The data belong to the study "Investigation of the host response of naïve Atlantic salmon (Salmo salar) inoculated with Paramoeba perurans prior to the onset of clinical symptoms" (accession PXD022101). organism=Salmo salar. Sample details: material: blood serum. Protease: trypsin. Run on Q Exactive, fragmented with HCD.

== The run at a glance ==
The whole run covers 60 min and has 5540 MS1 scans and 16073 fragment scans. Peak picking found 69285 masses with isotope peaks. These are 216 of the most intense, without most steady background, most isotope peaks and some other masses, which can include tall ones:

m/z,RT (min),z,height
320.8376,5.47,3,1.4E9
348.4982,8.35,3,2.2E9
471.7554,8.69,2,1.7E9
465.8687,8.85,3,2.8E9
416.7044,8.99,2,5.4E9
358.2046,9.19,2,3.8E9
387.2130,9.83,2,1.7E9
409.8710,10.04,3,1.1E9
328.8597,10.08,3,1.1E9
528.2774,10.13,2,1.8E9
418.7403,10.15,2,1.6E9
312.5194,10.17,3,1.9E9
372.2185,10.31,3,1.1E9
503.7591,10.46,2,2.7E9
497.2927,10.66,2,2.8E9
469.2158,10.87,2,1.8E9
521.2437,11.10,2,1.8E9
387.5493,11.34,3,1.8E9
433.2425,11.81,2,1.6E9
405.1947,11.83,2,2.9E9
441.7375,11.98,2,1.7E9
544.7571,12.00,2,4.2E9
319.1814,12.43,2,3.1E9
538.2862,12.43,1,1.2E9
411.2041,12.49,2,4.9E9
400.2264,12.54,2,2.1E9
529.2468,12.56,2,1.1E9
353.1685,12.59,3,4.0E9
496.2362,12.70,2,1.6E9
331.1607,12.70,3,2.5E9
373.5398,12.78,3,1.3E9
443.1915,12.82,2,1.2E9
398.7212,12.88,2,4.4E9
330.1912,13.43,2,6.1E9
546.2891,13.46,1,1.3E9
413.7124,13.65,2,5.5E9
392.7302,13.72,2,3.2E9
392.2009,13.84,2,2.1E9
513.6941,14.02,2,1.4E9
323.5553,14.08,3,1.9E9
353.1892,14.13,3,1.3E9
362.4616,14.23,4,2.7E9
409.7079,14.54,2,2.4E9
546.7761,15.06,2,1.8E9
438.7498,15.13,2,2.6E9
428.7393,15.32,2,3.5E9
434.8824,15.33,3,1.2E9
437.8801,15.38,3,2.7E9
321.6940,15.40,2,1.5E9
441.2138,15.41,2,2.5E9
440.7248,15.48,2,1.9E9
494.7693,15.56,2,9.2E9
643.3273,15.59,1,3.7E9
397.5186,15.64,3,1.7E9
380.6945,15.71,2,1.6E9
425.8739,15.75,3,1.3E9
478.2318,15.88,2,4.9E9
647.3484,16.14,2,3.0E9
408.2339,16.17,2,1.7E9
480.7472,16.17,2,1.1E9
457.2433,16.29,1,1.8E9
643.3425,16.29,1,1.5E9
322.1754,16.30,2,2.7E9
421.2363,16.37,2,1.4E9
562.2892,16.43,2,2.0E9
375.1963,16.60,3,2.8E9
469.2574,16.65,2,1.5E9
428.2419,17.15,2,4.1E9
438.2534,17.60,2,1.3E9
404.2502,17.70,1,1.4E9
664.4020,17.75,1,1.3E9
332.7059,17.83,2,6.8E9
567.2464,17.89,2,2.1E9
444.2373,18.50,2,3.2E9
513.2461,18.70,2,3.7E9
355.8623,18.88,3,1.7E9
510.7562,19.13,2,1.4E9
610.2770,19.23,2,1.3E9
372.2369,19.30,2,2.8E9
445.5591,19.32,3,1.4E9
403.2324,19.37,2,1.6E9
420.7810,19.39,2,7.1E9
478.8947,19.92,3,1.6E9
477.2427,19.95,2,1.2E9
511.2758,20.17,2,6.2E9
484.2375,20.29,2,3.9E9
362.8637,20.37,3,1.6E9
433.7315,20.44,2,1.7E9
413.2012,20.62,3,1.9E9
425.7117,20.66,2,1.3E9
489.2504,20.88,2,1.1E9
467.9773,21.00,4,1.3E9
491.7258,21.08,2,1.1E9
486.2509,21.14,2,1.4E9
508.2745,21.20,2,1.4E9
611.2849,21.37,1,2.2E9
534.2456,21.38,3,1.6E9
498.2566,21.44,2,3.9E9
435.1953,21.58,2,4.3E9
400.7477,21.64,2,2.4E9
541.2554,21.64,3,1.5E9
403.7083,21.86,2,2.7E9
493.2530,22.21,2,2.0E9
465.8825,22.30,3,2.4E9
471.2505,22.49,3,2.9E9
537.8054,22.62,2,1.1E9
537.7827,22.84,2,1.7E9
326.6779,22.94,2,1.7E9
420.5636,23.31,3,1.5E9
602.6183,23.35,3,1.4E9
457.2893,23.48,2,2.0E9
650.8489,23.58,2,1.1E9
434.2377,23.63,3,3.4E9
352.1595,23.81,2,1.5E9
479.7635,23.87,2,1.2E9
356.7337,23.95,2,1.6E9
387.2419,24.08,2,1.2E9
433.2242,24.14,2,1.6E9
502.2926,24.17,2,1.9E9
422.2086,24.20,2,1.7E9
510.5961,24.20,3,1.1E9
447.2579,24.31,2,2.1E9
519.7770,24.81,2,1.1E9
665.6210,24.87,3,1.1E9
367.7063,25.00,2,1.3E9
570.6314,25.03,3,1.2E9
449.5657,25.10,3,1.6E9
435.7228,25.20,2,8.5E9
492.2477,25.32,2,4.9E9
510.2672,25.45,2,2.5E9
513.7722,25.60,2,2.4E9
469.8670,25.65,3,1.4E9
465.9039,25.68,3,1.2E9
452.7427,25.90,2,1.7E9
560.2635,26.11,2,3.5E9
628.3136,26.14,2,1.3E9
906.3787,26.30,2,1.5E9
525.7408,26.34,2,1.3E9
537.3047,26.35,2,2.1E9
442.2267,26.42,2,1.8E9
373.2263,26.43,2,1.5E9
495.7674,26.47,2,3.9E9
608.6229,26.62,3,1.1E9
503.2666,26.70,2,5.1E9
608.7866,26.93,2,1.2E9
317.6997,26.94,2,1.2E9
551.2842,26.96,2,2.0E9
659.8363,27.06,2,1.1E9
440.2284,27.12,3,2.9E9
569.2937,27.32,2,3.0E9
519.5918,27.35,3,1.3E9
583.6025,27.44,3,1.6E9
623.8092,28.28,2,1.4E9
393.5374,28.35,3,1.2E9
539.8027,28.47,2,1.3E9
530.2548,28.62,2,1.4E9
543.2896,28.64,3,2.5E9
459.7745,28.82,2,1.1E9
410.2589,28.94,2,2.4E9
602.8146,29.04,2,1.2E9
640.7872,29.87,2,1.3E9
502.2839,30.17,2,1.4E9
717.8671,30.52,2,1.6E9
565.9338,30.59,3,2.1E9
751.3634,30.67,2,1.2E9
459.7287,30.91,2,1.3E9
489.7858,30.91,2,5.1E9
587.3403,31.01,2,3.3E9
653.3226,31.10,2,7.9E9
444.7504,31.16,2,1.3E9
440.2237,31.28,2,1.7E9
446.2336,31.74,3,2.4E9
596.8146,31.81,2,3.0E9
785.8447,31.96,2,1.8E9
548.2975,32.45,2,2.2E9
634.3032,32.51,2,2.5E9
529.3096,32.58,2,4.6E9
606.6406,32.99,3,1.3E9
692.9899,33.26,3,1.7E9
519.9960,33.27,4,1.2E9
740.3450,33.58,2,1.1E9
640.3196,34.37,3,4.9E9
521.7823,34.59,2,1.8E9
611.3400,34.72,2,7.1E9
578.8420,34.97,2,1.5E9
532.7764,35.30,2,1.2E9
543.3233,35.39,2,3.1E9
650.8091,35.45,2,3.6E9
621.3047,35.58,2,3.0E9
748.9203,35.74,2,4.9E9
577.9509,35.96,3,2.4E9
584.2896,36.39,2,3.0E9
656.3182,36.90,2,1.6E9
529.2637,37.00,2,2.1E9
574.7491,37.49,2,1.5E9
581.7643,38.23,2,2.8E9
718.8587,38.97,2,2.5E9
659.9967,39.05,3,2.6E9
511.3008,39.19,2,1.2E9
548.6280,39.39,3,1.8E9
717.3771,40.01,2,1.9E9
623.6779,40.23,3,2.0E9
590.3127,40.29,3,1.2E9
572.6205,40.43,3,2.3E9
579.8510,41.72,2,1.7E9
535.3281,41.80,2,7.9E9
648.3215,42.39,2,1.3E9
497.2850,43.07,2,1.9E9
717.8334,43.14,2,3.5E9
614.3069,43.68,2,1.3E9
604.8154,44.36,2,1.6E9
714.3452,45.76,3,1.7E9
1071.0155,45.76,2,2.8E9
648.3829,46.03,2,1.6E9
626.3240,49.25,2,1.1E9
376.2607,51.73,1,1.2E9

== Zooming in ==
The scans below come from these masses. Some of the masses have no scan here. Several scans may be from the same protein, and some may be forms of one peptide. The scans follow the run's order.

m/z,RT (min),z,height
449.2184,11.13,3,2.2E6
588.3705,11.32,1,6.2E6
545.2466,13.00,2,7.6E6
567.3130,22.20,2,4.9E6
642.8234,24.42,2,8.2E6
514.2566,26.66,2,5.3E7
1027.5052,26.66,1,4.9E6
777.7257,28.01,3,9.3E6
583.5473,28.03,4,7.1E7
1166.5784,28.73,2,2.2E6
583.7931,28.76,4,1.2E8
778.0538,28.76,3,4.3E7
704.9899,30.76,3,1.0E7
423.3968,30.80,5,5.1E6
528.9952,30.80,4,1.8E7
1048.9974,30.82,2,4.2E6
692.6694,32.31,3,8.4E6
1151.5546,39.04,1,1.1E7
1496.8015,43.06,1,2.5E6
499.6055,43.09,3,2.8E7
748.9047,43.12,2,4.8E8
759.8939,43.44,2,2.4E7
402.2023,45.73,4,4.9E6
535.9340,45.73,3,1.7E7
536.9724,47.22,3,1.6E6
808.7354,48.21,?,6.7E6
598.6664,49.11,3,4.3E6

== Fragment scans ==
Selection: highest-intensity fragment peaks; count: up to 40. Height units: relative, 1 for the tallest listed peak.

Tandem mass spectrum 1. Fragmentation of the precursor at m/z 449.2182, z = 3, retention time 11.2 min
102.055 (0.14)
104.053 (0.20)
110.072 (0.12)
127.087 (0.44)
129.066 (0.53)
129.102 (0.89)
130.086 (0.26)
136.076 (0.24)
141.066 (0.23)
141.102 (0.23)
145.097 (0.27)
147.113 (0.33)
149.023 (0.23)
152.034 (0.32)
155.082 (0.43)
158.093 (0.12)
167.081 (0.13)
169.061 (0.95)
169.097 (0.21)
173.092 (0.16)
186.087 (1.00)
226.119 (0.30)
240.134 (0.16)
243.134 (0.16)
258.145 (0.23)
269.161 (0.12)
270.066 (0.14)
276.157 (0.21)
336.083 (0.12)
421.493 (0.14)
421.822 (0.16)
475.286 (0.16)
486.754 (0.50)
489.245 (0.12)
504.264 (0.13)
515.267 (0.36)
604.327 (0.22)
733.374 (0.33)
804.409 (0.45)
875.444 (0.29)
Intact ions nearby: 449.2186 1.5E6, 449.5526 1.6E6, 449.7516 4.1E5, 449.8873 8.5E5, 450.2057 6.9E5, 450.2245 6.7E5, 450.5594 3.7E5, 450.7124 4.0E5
Assignment: GQMGPAAEEAKQ[Deamidated]K
ID confidence: 99%
Fragment annotation: 102.055 [imm(E)], 104.053 [imm(M)], 127.087 [int. GP-28], 129.102 [y1-18], 130.086 [y1-17], 141.102 [int. PA-28], 147.113 [y1], 155.082 [int. GP], 158.093 [a2], 169.061 [b2-17], 169.097 [int. PA], 186.087 [b2], 226.119 [int. GPA], 240.134 [int. PAA], 258.145 [y2-18], 276.157 [y2], 475.286 [y4], 486.754 [y9^2], 515.267 [y10^2], 604.327 [y5], 733.374 [y6], 804.409 [y7], 875.444 [y8]

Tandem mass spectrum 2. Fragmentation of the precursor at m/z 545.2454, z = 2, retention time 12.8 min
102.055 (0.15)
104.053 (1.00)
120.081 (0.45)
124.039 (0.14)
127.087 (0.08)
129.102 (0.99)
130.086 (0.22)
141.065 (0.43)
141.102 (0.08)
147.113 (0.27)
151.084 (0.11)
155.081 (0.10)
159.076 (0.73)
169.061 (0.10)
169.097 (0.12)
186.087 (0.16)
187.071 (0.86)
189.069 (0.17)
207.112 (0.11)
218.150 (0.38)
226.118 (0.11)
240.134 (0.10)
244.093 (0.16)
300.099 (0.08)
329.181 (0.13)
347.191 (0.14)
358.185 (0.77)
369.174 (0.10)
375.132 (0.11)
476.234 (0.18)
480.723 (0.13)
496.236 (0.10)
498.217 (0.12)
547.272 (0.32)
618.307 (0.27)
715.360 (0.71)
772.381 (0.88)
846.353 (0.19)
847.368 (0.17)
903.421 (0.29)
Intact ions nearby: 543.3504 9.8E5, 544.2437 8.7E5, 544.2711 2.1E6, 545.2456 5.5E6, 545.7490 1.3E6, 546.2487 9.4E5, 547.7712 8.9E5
Assignment: GQ[Deamidated]MGPAAEEAK
ID confidence: 98%
Fragment annotation: 102.055 [imm(E)], 104.053 [imm(M)], 127.087 [int. GP-28], 129.102 [y1-18], 130.086 [y1-17], 141.102 [int. PA-28], 147.113 [y1], 155.081 [int. GP], 159.076 [a2], 169.061 [b2-18], 169.097 [int. PA], 187.071 [b2], 189.069 [int. MG], 218.150 [y2], 226.118 [int. GPA], 240.134 [int. PAA], 300.099 [b3-18], 329.181 [y3-18], 347.191 [y3], 358.185 [y7^2], 369.174 [int. PAAE], 375.132 [b4], 476.234 [y4], 498.217 [int. PAAEE], 547.272 [y5], 618.307 [y6], 715.360 [y7], 772.381 [y8], 903.421 [y9]

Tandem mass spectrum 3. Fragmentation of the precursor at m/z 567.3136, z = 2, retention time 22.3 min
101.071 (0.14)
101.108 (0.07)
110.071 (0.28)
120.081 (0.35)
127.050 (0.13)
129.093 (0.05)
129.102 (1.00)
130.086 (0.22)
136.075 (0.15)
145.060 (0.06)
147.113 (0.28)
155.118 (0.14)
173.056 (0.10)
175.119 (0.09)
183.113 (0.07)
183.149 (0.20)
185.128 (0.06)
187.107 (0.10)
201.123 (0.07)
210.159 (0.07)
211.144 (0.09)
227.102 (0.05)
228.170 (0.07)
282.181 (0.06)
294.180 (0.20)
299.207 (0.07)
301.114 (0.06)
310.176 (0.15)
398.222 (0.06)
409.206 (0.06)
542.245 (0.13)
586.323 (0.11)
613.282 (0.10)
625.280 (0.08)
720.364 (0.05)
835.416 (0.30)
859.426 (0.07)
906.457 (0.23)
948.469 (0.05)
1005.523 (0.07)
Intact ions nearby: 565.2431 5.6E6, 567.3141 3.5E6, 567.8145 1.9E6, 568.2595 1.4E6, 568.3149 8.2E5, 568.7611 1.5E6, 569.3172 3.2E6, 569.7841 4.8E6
Assignment: KVAPLSEDFK
ID confidence: 99%
Fragment annotation: 101.108 [a1], 120.081 [imm(F)], 129.102 [y1-18], 130.086 [y1-17], 147.113 [y1], 210.159 [b2-18], 211.144 [b2-17], 228.170 [b2], 282.181 [b3-17], 294.180 [y2], 299.207 [b3], 409.206 [y3], 542.245 [int. PLSED], 625.280 [y5], 835.416 [y7], 906.457 [y8], 1005.523 [y9]

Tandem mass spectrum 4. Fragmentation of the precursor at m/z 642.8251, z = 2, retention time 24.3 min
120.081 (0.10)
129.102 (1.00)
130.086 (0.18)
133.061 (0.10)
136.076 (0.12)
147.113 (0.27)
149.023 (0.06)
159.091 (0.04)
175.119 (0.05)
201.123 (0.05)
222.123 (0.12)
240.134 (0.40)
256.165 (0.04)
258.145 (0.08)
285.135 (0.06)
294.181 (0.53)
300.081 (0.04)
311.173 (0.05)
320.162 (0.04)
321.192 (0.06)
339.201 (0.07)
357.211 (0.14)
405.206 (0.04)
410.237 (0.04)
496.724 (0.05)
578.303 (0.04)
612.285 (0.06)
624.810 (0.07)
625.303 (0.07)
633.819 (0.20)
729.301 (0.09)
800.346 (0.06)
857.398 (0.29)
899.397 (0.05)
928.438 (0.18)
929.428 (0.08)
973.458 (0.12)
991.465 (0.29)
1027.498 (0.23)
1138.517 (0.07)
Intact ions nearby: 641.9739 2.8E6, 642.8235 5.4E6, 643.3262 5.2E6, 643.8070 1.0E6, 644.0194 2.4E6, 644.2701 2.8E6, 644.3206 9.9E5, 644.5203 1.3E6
Assignment: EKVAPLSEDFK + a sodium ion in place of a proton (+21.982 Da) (site open)
ID confidence: 90%
Fragment annotation: 120.081 [imm(F)], 129.102 [y1-18], 130.086 [y1-17], 147.113 [y1], 201.123 [int. LS], 240.134 [b2-18], 258.145 [b2], 294.181 [y2], 339.201 [b3-18], 357.211 [b3], 410.237 [b4-18], 578.303 [y10^2], 633.819 [prec-18^2], 857.398 [y7], 928.438 [y8], 973.458 [b9-18], 991.465 [b9], 1027.498 [y9], 1138.517 [b10]

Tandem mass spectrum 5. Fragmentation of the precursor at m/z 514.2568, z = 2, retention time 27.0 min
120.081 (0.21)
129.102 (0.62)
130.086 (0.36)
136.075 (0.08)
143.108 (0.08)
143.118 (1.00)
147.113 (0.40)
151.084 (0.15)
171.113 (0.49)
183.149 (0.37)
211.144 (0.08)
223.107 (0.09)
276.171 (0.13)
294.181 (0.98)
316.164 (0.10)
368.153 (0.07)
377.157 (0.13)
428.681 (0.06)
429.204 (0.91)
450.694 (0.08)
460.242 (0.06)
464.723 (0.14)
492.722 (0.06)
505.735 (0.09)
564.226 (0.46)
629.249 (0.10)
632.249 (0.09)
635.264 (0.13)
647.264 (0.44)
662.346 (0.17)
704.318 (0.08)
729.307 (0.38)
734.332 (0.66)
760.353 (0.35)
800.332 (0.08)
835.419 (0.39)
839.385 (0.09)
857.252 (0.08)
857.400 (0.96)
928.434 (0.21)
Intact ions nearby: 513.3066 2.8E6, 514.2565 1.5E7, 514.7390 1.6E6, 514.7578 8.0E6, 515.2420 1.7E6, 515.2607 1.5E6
Relative to scan 4, the neutral mass is about 257.14 Da lighter. Shared peaks include that scan's y1, y2, y7 and y8. Shifted by that mass: scan 4's b9 to 734.332 (b7 here).
Assignment: VAPLSEDFK + a sodium ion in place of a proton (+21.982 Da) (site open)
ID confidence: 90%
Fragment annotation: 120.081 [imm(F)], 129.102 [y1-18], 130.086 [y1-17], 143.118 [a2], 147.113 [y1], 171.113 [b2], 183.149 [int. PL-28], 211.144 [int. PL], 276.171 [y2-18], 294.181 [y2], 429.204 [y7^2], 464.723 [y8^2], 564.226 [int. PLSE[Cation:Na]D], 629.249 [y5-18], 647.264 [y5], 734.332 [b7], 760.353 [y6], 839.385 [y7-18], 857.400 [y7], 928.434 [y8]

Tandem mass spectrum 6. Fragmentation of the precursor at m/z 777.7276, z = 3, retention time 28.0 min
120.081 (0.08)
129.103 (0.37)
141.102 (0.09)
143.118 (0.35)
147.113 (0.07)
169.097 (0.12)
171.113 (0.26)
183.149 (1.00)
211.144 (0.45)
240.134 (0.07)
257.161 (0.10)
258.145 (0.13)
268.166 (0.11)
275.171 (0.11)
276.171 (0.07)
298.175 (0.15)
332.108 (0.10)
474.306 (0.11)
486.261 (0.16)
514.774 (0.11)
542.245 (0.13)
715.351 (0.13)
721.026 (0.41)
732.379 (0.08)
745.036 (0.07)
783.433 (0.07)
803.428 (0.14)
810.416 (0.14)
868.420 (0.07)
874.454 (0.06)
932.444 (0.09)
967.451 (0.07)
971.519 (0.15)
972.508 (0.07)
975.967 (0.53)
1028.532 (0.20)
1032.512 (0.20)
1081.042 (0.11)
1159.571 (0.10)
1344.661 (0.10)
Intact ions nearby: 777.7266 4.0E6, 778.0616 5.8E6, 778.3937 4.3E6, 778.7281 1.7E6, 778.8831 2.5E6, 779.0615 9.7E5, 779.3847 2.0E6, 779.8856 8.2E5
Relative to scan 5, the neutral mass is about 1303.66 Da heavier. Shared peaks include that scan's b2 and y1. Moved by the same mass, divided by the ion's charge: that scan's y7^2 to 1081.042 (y20^2 here).
Assignment: VAPLSEDFKGQMGPAAEEAKQK
ID confidence: 99%
Fragment annotation: 120.081 [imm(F)], 129.103 [y1-18], 141.102 [int. AP-28], 143.118 [a2], 147.113 [y1], 169.097 [int. AP], 171.113 [b2], 183.149 [int. PL-28], 211.144 [int. PL], 240.134 [int. PAA], 257.161 [y2-18], 258.145 [y2-17], 268.166 [b3], 275.171 [y2], 276.171 [int. FK], 298.175 [int. PLS], 332.108 [int. SED], 474.306 [y4], 486.261 [y9^2], 514.774 [y10^2], 542.245 [int. PLSED], 721.026 [y20^3], 803.428 [y7], 810.416 [y15^2], 874.454 [y8], 932.444 [y17^2], 967.451 [y18-17^2], 971.519 [y9], 975.967 [y18^2], 1028.532 [y10], 1032.512 [y19^2], 1081.042 [y20^2], 1159.571 [y11], 1344.661 [y13]

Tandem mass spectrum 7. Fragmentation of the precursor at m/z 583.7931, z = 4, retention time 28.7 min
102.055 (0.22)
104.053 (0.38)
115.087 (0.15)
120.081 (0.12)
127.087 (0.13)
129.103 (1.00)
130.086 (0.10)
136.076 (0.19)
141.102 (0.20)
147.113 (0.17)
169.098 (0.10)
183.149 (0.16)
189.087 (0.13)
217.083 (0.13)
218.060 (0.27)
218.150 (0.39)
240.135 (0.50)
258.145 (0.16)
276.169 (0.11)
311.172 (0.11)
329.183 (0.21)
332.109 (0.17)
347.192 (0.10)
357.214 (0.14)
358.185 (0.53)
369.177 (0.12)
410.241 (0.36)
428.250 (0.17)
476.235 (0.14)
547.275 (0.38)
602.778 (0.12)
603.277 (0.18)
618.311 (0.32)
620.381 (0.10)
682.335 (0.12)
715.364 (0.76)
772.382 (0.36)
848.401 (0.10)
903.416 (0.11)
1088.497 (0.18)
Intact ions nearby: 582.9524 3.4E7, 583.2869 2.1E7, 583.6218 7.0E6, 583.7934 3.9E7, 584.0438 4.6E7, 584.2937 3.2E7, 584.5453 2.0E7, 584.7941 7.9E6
Against scan 4, the neutral mass is about 1047.51 Da heavier. The peaks in common include that scan's b2, b3 and y1.
Assignment: EKVAPLSEDFKGQMGPAAEEAK
ID confidence: 99%
Fragment annotation: 102.055 [a1], 104.053 [imm(M)], 120.081 [imm(F)], 129.103 [y1-18], 130.086 [y1-17], 141.102 [int. AP-28], 147.113 [y1], 169.098 [int. AP], 189.087 [int. SE-28], 217.083 [int. SE], 218.150 [y2], 240.135 [b2-18], 258.145 [b2], 276.169 [int. FK], 329.183 [y3-18], 332.109 [int. SED], 347.192 [y3], 357.214 [b3], 358.185 [y7^2], 369.177 [int. PAAE], 410.241 [b4-18], 428.250 [b4], 476.235 [y4], 547.275 [y5], 618.311 [y6], 620.381 [b6-18], 682.335 [y13^2], 715.364 [y7], 772.382 [y8], 903.416 [y9], 1088.497 [y11]

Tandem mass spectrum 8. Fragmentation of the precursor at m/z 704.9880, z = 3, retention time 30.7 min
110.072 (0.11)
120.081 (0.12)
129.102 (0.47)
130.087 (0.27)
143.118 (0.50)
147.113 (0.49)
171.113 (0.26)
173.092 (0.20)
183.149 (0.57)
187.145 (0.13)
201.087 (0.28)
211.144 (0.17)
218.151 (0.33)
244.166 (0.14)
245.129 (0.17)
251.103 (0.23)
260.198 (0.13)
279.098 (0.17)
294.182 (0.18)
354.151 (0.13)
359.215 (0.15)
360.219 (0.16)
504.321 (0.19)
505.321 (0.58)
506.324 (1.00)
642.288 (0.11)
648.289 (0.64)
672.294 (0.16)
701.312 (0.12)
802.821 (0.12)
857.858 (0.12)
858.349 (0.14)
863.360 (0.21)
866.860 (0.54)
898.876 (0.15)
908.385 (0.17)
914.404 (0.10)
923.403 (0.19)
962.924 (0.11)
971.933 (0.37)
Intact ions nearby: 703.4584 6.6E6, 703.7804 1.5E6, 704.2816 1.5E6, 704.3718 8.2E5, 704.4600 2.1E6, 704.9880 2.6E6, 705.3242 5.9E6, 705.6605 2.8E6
Assignment: VAPLSEDFKGQMGPAAEEAK, carrying a calcium ion in place of two protons (+37.947 Da) at an undetermined site
ID confidence: 40%
Also possible: none of these (prob. 60%)
Fragment annotation: 120.081 [imm(F)], 129.102 [y1-18], 130.087 [y1-17], 143.118 [a2], 147.113 [y1], 171.113 [b2], 218.151 [y2], 648.289 [y18^3], 857.858 [y16-18^2], 858.349 [y16-17^2], 866.860 [y16^2], 914.404 [y17-18^2], 923.403 [y17^2], 962.924 [y18-18^2], 971.933 [y18^2]

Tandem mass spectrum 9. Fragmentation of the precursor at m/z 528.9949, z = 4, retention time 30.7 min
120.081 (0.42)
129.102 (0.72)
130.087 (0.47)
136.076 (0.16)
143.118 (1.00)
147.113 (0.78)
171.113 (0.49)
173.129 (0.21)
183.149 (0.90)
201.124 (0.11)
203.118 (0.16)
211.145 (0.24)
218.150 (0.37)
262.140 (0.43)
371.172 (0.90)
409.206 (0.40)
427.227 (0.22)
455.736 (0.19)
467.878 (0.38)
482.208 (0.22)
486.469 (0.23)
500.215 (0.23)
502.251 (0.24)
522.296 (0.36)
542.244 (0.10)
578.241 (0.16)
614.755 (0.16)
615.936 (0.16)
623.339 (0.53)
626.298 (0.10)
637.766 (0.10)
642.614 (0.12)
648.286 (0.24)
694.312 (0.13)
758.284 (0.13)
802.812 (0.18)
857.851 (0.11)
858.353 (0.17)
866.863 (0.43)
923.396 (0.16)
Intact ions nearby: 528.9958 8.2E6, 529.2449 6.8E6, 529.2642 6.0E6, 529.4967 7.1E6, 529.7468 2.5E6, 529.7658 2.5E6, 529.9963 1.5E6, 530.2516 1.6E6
Assignment: VAPLSEDFKGQMGPAAEEAK plus a calcium ion in place of two protons (+37.947 Da), site not determined
ID confidence: 40%
Also possible: none of these (prob. 60%)
Fragment annotation: 120.081 [imm(F)], 129.102 [y1-18], 130.087 [y1-17], 143.118 [a2], 147.113 [y1], 171.113 [b2], 201.124 [y2-17], 218.150 [y2], 486.469 [y18^4], 578.241 [y16^3], 615.936 [y17^3], 648.286 [y18^3], 857.851 [y16-18^2], 858.353 [y16-17^2], 866.863 [y16^2], 923.396 [y17^2]

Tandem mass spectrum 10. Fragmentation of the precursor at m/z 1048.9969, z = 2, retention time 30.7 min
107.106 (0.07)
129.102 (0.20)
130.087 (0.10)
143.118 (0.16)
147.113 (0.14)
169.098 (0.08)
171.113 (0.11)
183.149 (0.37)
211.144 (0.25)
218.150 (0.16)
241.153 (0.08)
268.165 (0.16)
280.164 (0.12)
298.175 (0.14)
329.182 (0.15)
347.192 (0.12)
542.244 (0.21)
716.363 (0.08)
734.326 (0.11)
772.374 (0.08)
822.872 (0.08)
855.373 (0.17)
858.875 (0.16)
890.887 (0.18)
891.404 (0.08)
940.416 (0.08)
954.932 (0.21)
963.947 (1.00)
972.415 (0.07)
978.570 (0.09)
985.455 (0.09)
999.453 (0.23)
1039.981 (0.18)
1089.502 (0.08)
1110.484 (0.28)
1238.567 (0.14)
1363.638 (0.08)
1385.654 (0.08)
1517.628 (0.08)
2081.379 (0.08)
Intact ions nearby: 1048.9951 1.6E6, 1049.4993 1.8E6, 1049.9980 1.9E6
Against scan 5, the neutral mass is about 1069.48 Da heavier. The peaks in common include scan 5's b2 and y1. Moved by the same mass, divided by the ion's charge: that scan's y7^2 to 963.947 (y18^2 here), y8^2 to 999.453 (y19^2 here).
Assignment: VAPLSEDFKGQMGPAAEEAK with a sodium ion in place of a proton (+21.982 Da) (unlocalised)
ID confidence: 90%
Fragment annotation: 129.102 [y1-18], 130.087 [y1-17], 143.118 [a2], 147.113 [y1], 169.098 [int. AP], 171.113 [b2], 183.149 [int. PL-28], 211.144 [int. PL], 218.150 [y2], 268.165 [b3], 280.164 [int. PLS-18], 298.175 [int. PLS], 329.182 [y3-18], 347.192 [y3], 542.244 [int. PLSED], 858.875 [y16^2], 940.416 [b18^2], 954.932 [y18-18^2], 963.947 [y18^2], 999.453 [y19^2], 1039.981 [prec-18^2], 1110.484 [y11], 1238.567 [y12], 1385.654 [y13]

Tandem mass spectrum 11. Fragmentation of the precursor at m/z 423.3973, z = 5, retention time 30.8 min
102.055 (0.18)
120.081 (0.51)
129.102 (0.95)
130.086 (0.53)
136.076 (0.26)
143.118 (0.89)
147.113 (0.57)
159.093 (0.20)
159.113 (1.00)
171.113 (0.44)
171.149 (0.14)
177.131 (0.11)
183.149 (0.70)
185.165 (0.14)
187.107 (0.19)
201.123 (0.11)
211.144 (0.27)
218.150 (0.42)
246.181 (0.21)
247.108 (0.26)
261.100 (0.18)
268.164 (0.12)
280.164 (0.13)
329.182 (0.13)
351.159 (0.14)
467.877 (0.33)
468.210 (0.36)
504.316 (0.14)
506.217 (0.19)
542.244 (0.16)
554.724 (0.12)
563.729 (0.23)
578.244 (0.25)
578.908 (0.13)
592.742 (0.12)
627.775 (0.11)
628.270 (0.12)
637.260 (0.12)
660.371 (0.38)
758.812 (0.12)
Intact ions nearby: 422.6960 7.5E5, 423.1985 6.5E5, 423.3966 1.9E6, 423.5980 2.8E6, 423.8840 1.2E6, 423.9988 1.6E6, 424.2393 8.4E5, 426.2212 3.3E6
Assignment: VAPLSEDFKGQMGPAAEEAK with a calcium ion in place of two protons (+37.947 Da); the site is not settled
ID confidence: 40%
Also possible: none of these (prob. 60%)
Fragment annotation: 102.055 [imm(E)], 120.081 [imm(F)], 129.102 [y1-18], 130.086 [y1-17], 143.118 [a2], 147.113 [y1], 171.113 [b2], 183.149 [int. PL-28], 201.123 [y2-17], 211.144 [int. PL], 218.150 [y2], 268.164 [b3], 329.182 [y3-18], 467.877 [y13^3], 468.210 [y13^3+i], 506.217 [y14^3], 542.244 [int. PLSED], 554.724 [y11-18^2], 563.729 [y11^2], 578.244 [y16^3], 627.775 [y12^2]

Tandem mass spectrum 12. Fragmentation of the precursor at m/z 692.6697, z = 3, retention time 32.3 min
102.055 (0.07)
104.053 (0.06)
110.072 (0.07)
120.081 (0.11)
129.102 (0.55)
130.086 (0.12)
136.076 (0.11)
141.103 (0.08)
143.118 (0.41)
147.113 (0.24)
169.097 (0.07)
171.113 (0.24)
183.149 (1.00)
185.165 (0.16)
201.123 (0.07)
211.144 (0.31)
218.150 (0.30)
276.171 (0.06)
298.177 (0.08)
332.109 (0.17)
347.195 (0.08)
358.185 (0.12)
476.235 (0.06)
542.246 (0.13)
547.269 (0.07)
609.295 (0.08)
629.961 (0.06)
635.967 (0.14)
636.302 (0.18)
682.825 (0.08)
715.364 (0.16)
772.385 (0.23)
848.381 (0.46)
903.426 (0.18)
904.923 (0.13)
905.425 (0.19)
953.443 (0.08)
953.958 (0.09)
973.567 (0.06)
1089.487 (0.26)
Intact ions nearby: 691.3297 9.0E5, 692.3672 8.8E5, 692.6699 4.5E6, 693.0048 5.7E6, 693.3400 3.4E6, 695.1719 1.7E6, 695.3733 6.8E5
Compared with scan 2, this peptide measures about 986.51 Da heavier. The peaks in common include that scan's y2, y3, y4, y5, y7, y7^2, y8 and y9.
Assignment: VAPLSEDFKGQ[Deamidated]MGPAAEEAK
ID confidence: 98%
Fragment annotation: 102.055 [imm(E)], 104.053 [imm(M)], 120.081 [imm(F)], 129.102 [y1-18], 130.086 [y1-17], 141.103 [int. AP-28], 143.118 [a2], 147.113 [y1], 169.097 [int. AP], 171.113 [b2], 183.149 [int. PL-28], 201.123 [y2-17], 211.144 [int. PL], 218.150 [y2], 276.171 [int. FK], 298.177 [int. PLS], 332.109 [int. SED], 347.195 [y3], 358.185 [y7^2], 476.235 [y4], 542.246 [int. PLSED], 547.269 [y5], 609.295 [y12^2], 635.967 [y18^3], 636.302 [y18^3+i], 682.825 [y13^2], 715.364 [y7], 772.385 [y8], 848.381 [y16^2], 903.426 [y9], 904.923 [y17^2], 905.425 [y17^2+i], 953.443 [y18^2], 1089.487 [y11]

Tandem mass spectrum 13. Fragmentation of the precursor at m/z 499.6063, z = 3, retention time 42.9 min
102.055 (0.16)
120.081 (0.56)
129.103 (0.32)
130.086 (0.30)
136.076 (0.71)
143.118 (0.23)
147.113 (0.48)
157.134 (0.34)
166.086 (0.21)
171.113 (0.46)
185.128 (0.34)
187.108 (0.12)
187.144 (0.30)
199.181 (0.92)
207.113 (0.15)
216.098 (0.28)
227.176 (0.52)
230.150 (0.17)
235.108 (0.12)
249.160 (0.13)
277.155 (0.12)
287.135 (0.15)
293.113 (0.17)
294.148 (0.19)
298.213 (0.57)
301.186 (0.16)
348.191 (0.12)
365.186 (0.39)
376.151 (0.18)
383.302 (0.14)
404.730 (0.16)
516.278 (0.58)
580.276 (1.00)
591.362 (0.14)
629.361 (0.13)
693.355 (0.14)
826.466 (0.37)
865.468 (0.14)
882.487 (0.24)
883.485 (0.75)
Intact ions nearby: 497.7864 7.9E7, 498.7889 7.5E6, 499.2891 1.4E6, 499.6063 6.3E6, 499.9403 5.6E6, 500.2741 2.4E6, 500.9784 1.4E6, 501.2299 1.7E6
Assignment: LLALYETISQAM[Oxidation]K
ID confidence: 99%
Fragment annotation: 102.055 [imm(E)], 129.103 [y1-18], 130.086 [y1-17], 136.076 [imm(Y)], 147.113 [y1], 157.134 [int. LA-28], 185.128 [int. LA], 199.181 [a2], 216.098 [int. SQ], 227.176 [b2], 230.150 [y2-64], 249.160 [int. LY-28], 277.155 [int. LY], 287.135 [int. SQA], 293.113 [int. YE], 294.148 [y2], 298.213 [b3], 301.186 [y3-64], 348.191 [int. ALY], 365.186 [y3], 516.278 [y5-64], 580.276 [y5], 629.361 [y6-64], 693.355 [y6]

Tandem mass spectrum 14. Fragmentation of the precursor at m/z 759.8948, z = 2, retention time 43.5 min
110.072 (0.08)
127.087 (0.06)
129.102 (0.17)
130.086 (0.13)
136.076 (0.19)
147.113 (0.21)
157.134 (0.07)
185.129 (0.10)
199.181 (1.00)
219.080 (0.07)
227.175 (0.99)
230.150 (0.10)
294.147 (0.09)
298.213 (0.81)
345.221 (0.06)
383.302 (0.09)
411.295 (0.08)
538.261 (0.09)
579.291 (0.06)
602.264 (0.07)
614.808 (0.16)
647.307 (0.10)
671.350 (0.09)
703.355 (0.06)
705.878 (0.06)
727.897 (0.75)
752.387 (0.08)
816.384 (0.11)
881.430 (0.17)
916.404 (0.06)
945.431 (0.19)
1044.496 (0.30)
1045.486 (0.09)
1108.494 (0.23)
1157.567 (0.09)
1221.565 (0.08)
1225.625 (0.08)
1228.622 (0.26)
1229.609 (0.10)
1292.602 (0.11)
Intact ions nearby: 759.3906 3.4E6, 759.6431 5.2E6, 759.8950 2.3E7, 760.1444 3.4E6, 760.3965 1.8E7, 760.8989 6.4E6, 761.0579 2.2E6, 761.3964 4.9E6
Assignment: not identified

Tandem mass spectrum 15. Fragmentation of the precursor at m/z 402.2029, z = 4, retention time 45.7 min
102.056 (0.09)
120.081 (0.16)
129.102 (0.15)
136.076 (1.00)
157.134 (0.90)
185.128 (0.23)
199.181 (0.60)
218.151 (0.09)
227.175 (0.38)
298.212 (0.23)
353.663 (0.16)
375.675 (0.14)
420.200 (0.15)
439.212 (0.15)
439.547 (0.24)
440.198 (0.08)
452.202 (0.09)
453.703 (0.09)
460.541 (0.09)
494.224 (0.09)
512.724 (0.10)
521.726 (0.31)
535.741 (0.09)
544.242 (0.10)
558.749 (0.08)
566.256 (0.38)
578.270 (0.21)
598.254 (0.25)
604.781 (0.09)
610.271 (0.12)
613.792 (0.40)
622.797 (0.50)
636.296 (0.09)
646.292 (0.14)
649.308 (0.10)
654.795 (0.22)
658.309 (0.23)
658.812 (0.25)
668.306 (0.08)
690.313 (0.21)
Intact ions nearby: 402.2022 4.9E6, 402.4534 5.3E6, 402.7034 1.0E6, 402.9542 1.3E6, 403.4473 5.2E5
Assignment: LLALYETISQAM[Oxidation]KA + a calcium ion in place of two protons (+37.947 Da) (site open)
ID confidence: 25%
Also possible: none of these (prob. 75%)
Fragment annotation: 136.076 [imm(Y)], 199.181 [a2], 218.151 [y2], 227.175 [b2], 298.212 [b3], 566.256 [y10-64^2], 598.254 [y10^2], 622.797 [y11-64^2], 654.795 [y11^2], 690.313 [y12^2]

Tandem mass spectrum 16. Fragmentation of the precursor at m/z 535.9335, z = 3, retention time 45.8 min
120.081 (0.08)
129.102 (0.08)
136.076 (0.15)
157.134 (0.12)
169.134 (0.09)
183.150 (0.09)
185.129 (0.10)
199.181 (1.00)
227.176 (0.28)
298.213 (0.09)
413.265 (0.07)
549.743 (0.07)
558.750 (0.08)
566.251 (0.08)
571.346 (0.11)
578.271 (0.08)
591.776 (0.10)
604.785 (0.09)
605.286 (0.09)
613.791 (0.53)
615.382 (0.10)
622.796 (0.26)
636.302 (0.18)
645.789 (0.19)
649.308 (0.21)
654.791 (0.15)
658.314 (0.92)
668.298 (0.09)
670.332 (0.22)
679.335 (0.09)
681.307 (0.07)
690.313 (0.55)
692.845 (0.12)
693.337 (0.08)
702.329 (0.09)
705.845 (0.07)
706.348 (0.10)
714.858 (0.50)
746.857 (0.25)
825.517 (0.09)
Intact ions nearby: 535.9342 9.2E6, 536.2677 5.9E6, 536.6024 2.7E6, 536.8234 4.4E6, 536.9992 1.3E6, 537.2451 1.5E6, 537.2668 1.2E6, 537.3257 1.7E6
Assignment: none found

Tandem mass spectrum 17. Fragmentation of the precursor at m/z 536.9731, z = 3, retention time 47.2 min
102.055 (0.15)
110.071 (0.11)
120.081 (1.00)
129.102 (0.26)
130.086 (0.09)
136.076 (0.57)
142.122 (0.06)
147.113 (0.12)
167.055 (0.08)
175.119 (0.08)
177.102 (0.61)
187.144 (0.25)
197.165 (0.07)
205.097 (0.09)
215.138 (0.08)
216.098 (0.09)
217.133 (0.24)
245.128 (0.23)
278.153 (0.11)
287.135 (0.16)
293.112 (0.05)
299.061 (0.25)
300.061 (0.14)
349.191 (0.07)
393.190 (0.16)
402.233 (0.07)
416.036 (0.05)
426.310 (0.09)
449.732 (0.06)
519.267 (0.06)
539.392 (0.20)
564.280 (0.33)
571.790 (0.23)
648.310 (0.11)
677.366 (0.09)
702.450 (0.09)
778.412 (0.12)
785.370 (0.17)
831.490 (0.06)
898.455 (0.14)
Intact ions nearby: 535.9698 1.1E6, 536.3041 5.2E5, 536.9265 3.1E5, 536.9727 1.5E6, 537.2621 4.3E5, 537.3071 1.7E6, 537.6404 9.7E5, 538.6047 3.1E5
Assignment: KLLALYETISQAMK
ID confidence: 99%
Fragment annotation: 102.055 [imm(E)], 129.102 [y1-18], 130.086 [y1-17], 136.076 [imm(Y)], 147.113 [y1], 278.153 [y2], 287.135 [int. SQA], 349.191 [y3], 426.310 [b4], 539.392 [b5], 564.280 [y5], 677.366 [y6], 702.450 [b6], 778.412 [y7], 831.490 [b7]

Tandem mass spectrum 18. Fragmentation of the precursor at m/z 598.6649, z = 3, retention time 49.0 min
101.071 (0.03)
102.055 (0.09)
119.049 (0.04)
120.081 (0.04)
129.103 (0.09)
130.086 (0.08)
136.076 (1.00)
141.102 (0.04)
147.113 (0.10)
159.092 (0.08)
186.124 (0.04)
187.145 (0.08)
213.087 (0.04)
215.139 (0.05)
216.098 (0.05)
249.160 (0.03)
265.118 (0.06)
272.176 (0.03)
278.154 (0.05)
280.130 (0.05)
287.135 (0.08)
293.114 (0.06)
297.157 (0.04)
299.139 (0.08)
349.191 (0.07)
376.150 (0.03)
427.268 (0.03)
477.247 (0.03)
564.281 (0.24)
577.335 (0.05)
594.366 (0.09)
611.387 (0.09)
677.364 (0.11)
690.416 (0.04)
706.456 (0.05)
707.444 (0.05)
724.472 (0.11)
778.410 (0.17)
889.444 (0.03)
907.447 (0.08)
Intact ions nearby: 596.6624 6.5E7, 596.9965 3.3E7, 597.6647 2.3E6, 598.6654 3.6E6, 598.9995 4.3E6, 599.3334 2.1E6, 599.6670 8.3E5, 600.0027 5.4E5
Against scan 17, the neutral mass is about 185.08 Da heavier. Recurring here: scan 17's y1, y2, y3, y5, y6 and y7. Shifted by that mass: that scan's b4 to 611.387 (b5 here), b5 to 724.472 (b6 here).
Assignment: QK[Carbamidomethyl]LLALYETISQAMK
ID confidence: 55%
Also possible: [Carbamidomethyl]-QKLLALYETISQAMK (prob. 20%); none of these (prob. 25%)
These differ only in where the modification sits.
Fragment annotation, taking the likeliest candidate: 101.071 [a1], 102.055 [imm(E)], 129.103 [y1-18], 130.086 [y1-17], 136.076 [imm(Y)], 147.113 [y1], 187.145 [int. TI-28], 215.139 [int. TI], 216.098 [int. SQ], 265.118 [int. YE-28], 278.154 [y2], 287.135 [int. SQA], 293.114 [int. YE], 297.157 [b2-17], 349.191 [y3], 427.268 [b3], 477.247 [y4], 564.281 [y5], 594.366 [b5-17], 611.387 [b5], 677.364 [y6], 706.456 [b6-18], 707.444 [b6-17], 724.472 [b6], 778.410 [y7], 889.444 [y8-18], 907.447 [y8]

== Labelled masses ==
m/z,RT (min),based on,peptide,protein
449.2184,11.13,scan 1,GQMGPAAEEAKQ[Deamidated]K,Apolipoprotein A-I isoform X1 (A0A1S3NQ06)
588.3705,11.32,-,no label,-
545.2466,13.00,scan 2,GQ[Deamidated]MGPAAEEAK,Apolipoprotein A-I isoform X1 (A0A1S3NQ06)
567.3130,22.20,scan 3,KVAPLSEDFK,Apolipoprotein A-I isoform X1 (A0A1S3NQ06)
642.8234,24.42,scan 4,"EKVAPLSEDFK plus a sodium ion in place of a proton (+21.982 Da), site not determined",Apolipoprotein A-I isoform X1 (A0A1S3NQ06)
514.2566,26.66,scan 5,"VAPLSEDFK, carrying a sodium ion in place of a proton (+21.982 Da) at an undetermined site",Apolipoprotein A-I isoform X1 (A0A1S3NQ06)
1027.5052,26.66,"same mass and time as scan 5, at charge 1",VAPLSEDFK with a sodium ion in place of a proton (+21.982 Da) (unlocalised),Apolipoprotein A-I isoform X1 (A0A1S3NQ06)
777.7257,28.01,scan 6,VAPLSEDFKGQMGPAAEEAKQK,Apolipoprotein A-I isoform X1 (A0A1S3NQ06)
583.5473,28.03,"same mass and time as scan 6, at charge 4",VAPLSEDFKGQMGPAAEEAKQK,Apolipoprotein A-I isoform X1 (A0A1S3NQ06)
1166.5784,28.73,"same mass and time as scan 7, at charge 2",EKVAPLSEDFKGQMGPAAEEAK,Apolipoprotein A-I isoform X1 (A0A1S3NQ06)
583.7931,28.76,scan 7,EKVAPLSEDFKGQMGPAAEEAK,Apolipoprotein A-I isoform X1 (A0A1S3NQ06)
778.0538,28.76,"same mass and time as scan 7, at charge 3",EKVAPLSEDFKGQMGPAAEEAK,Apolipoprotein A-I isoform X1 (A0A1S3NQ06)
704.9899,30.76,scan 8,VAPLSEDFKGQMGPAAEEAK with a calcium ion in place of two protons (+37.947 Da); the site is not settled (only a guess),"Apolipoprotein A-I isoform X1 (A0A1S3NQ06), if the peptide is right"
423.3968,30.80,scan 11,"VAPLSEDFKGQMGPAAEEAK and a calcium ion in place of two protons (+37.947 Da), position not fixed by the fragments (only a guess)","Apolipoprotein A-I isoform X1 (A0A1S3NQ06), if the peptide is right"
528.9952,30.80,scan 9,"VAPLSEDFKGQMGPAAEEAK plus a calcium ion in place of two protons (+37.947 Da), site not determined (only a guess)","Apolipoprotein A-I isoform X1 (A0A1S3NQ06), if the peptide is right"
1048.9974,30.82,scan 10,VAPLSEDFKGQMGPAAEEAK + a sodium ion in place of a proton (+21.982 Da) (site open),Apolipoprotein A-I isoform X1 (A0A1S3NQ06)
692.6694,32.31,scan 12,VAPLSEDFKGQ[Deamidated]MGPAAEEAK,Apolipoprotein A-I isoform X1 (A0A1S3NQ06)
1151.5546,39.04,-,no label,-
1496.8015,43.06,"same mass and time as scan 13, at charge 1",LLALYETISQAM[Oxidation]K,Apolipoprotein A-I isoform X1 (A0A1S3NQ06)
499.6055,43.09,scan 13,LLALYETISQAM[Oxidation]K,Apolipoprotein A-I isoform X1 (A0A1S3NQ06)
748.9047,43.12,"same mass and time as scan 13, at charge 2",LLALYETISQAM[Oxidation]K,Apolipoprotein A-I isoform X1 (A0A1S3NQ06)
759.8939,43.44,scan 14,no label,-
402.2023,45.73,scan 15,LLALYETISQAM[Oxidation]KA with a calcium ion in place of two protons (+37.947 Da) (unlocalised) (only a guess),"Apolipoprotein A-I isoform X1 (A0A1S3NQ06), if the peptide is right"
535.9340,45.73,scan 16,no label,-
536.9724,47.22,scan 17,KLLALYETISQAMK,Apolipoprotein A-I isoform X1 (A0A1S3NQ06)
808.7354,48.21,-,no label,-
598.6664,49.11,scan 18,QK[Carbamidomethyl]LLALYETISQAMK (uncertain),"Apolipoprotein A-I isoform X1 (A0A1S3NQ06), if the peptide is right"

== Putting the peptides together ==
- Scans 1, 2, 3, 4, 5, 6, 7, 10, 12, 13 and 17: 10 peptides of Apolipoprotein A-I isoform X1 (LOC100136573, A0A1S3NQ06). These scans cover residues 225-261 of its 262 residues. Scans 8, 9, 11, 15 and 18 may belong here too.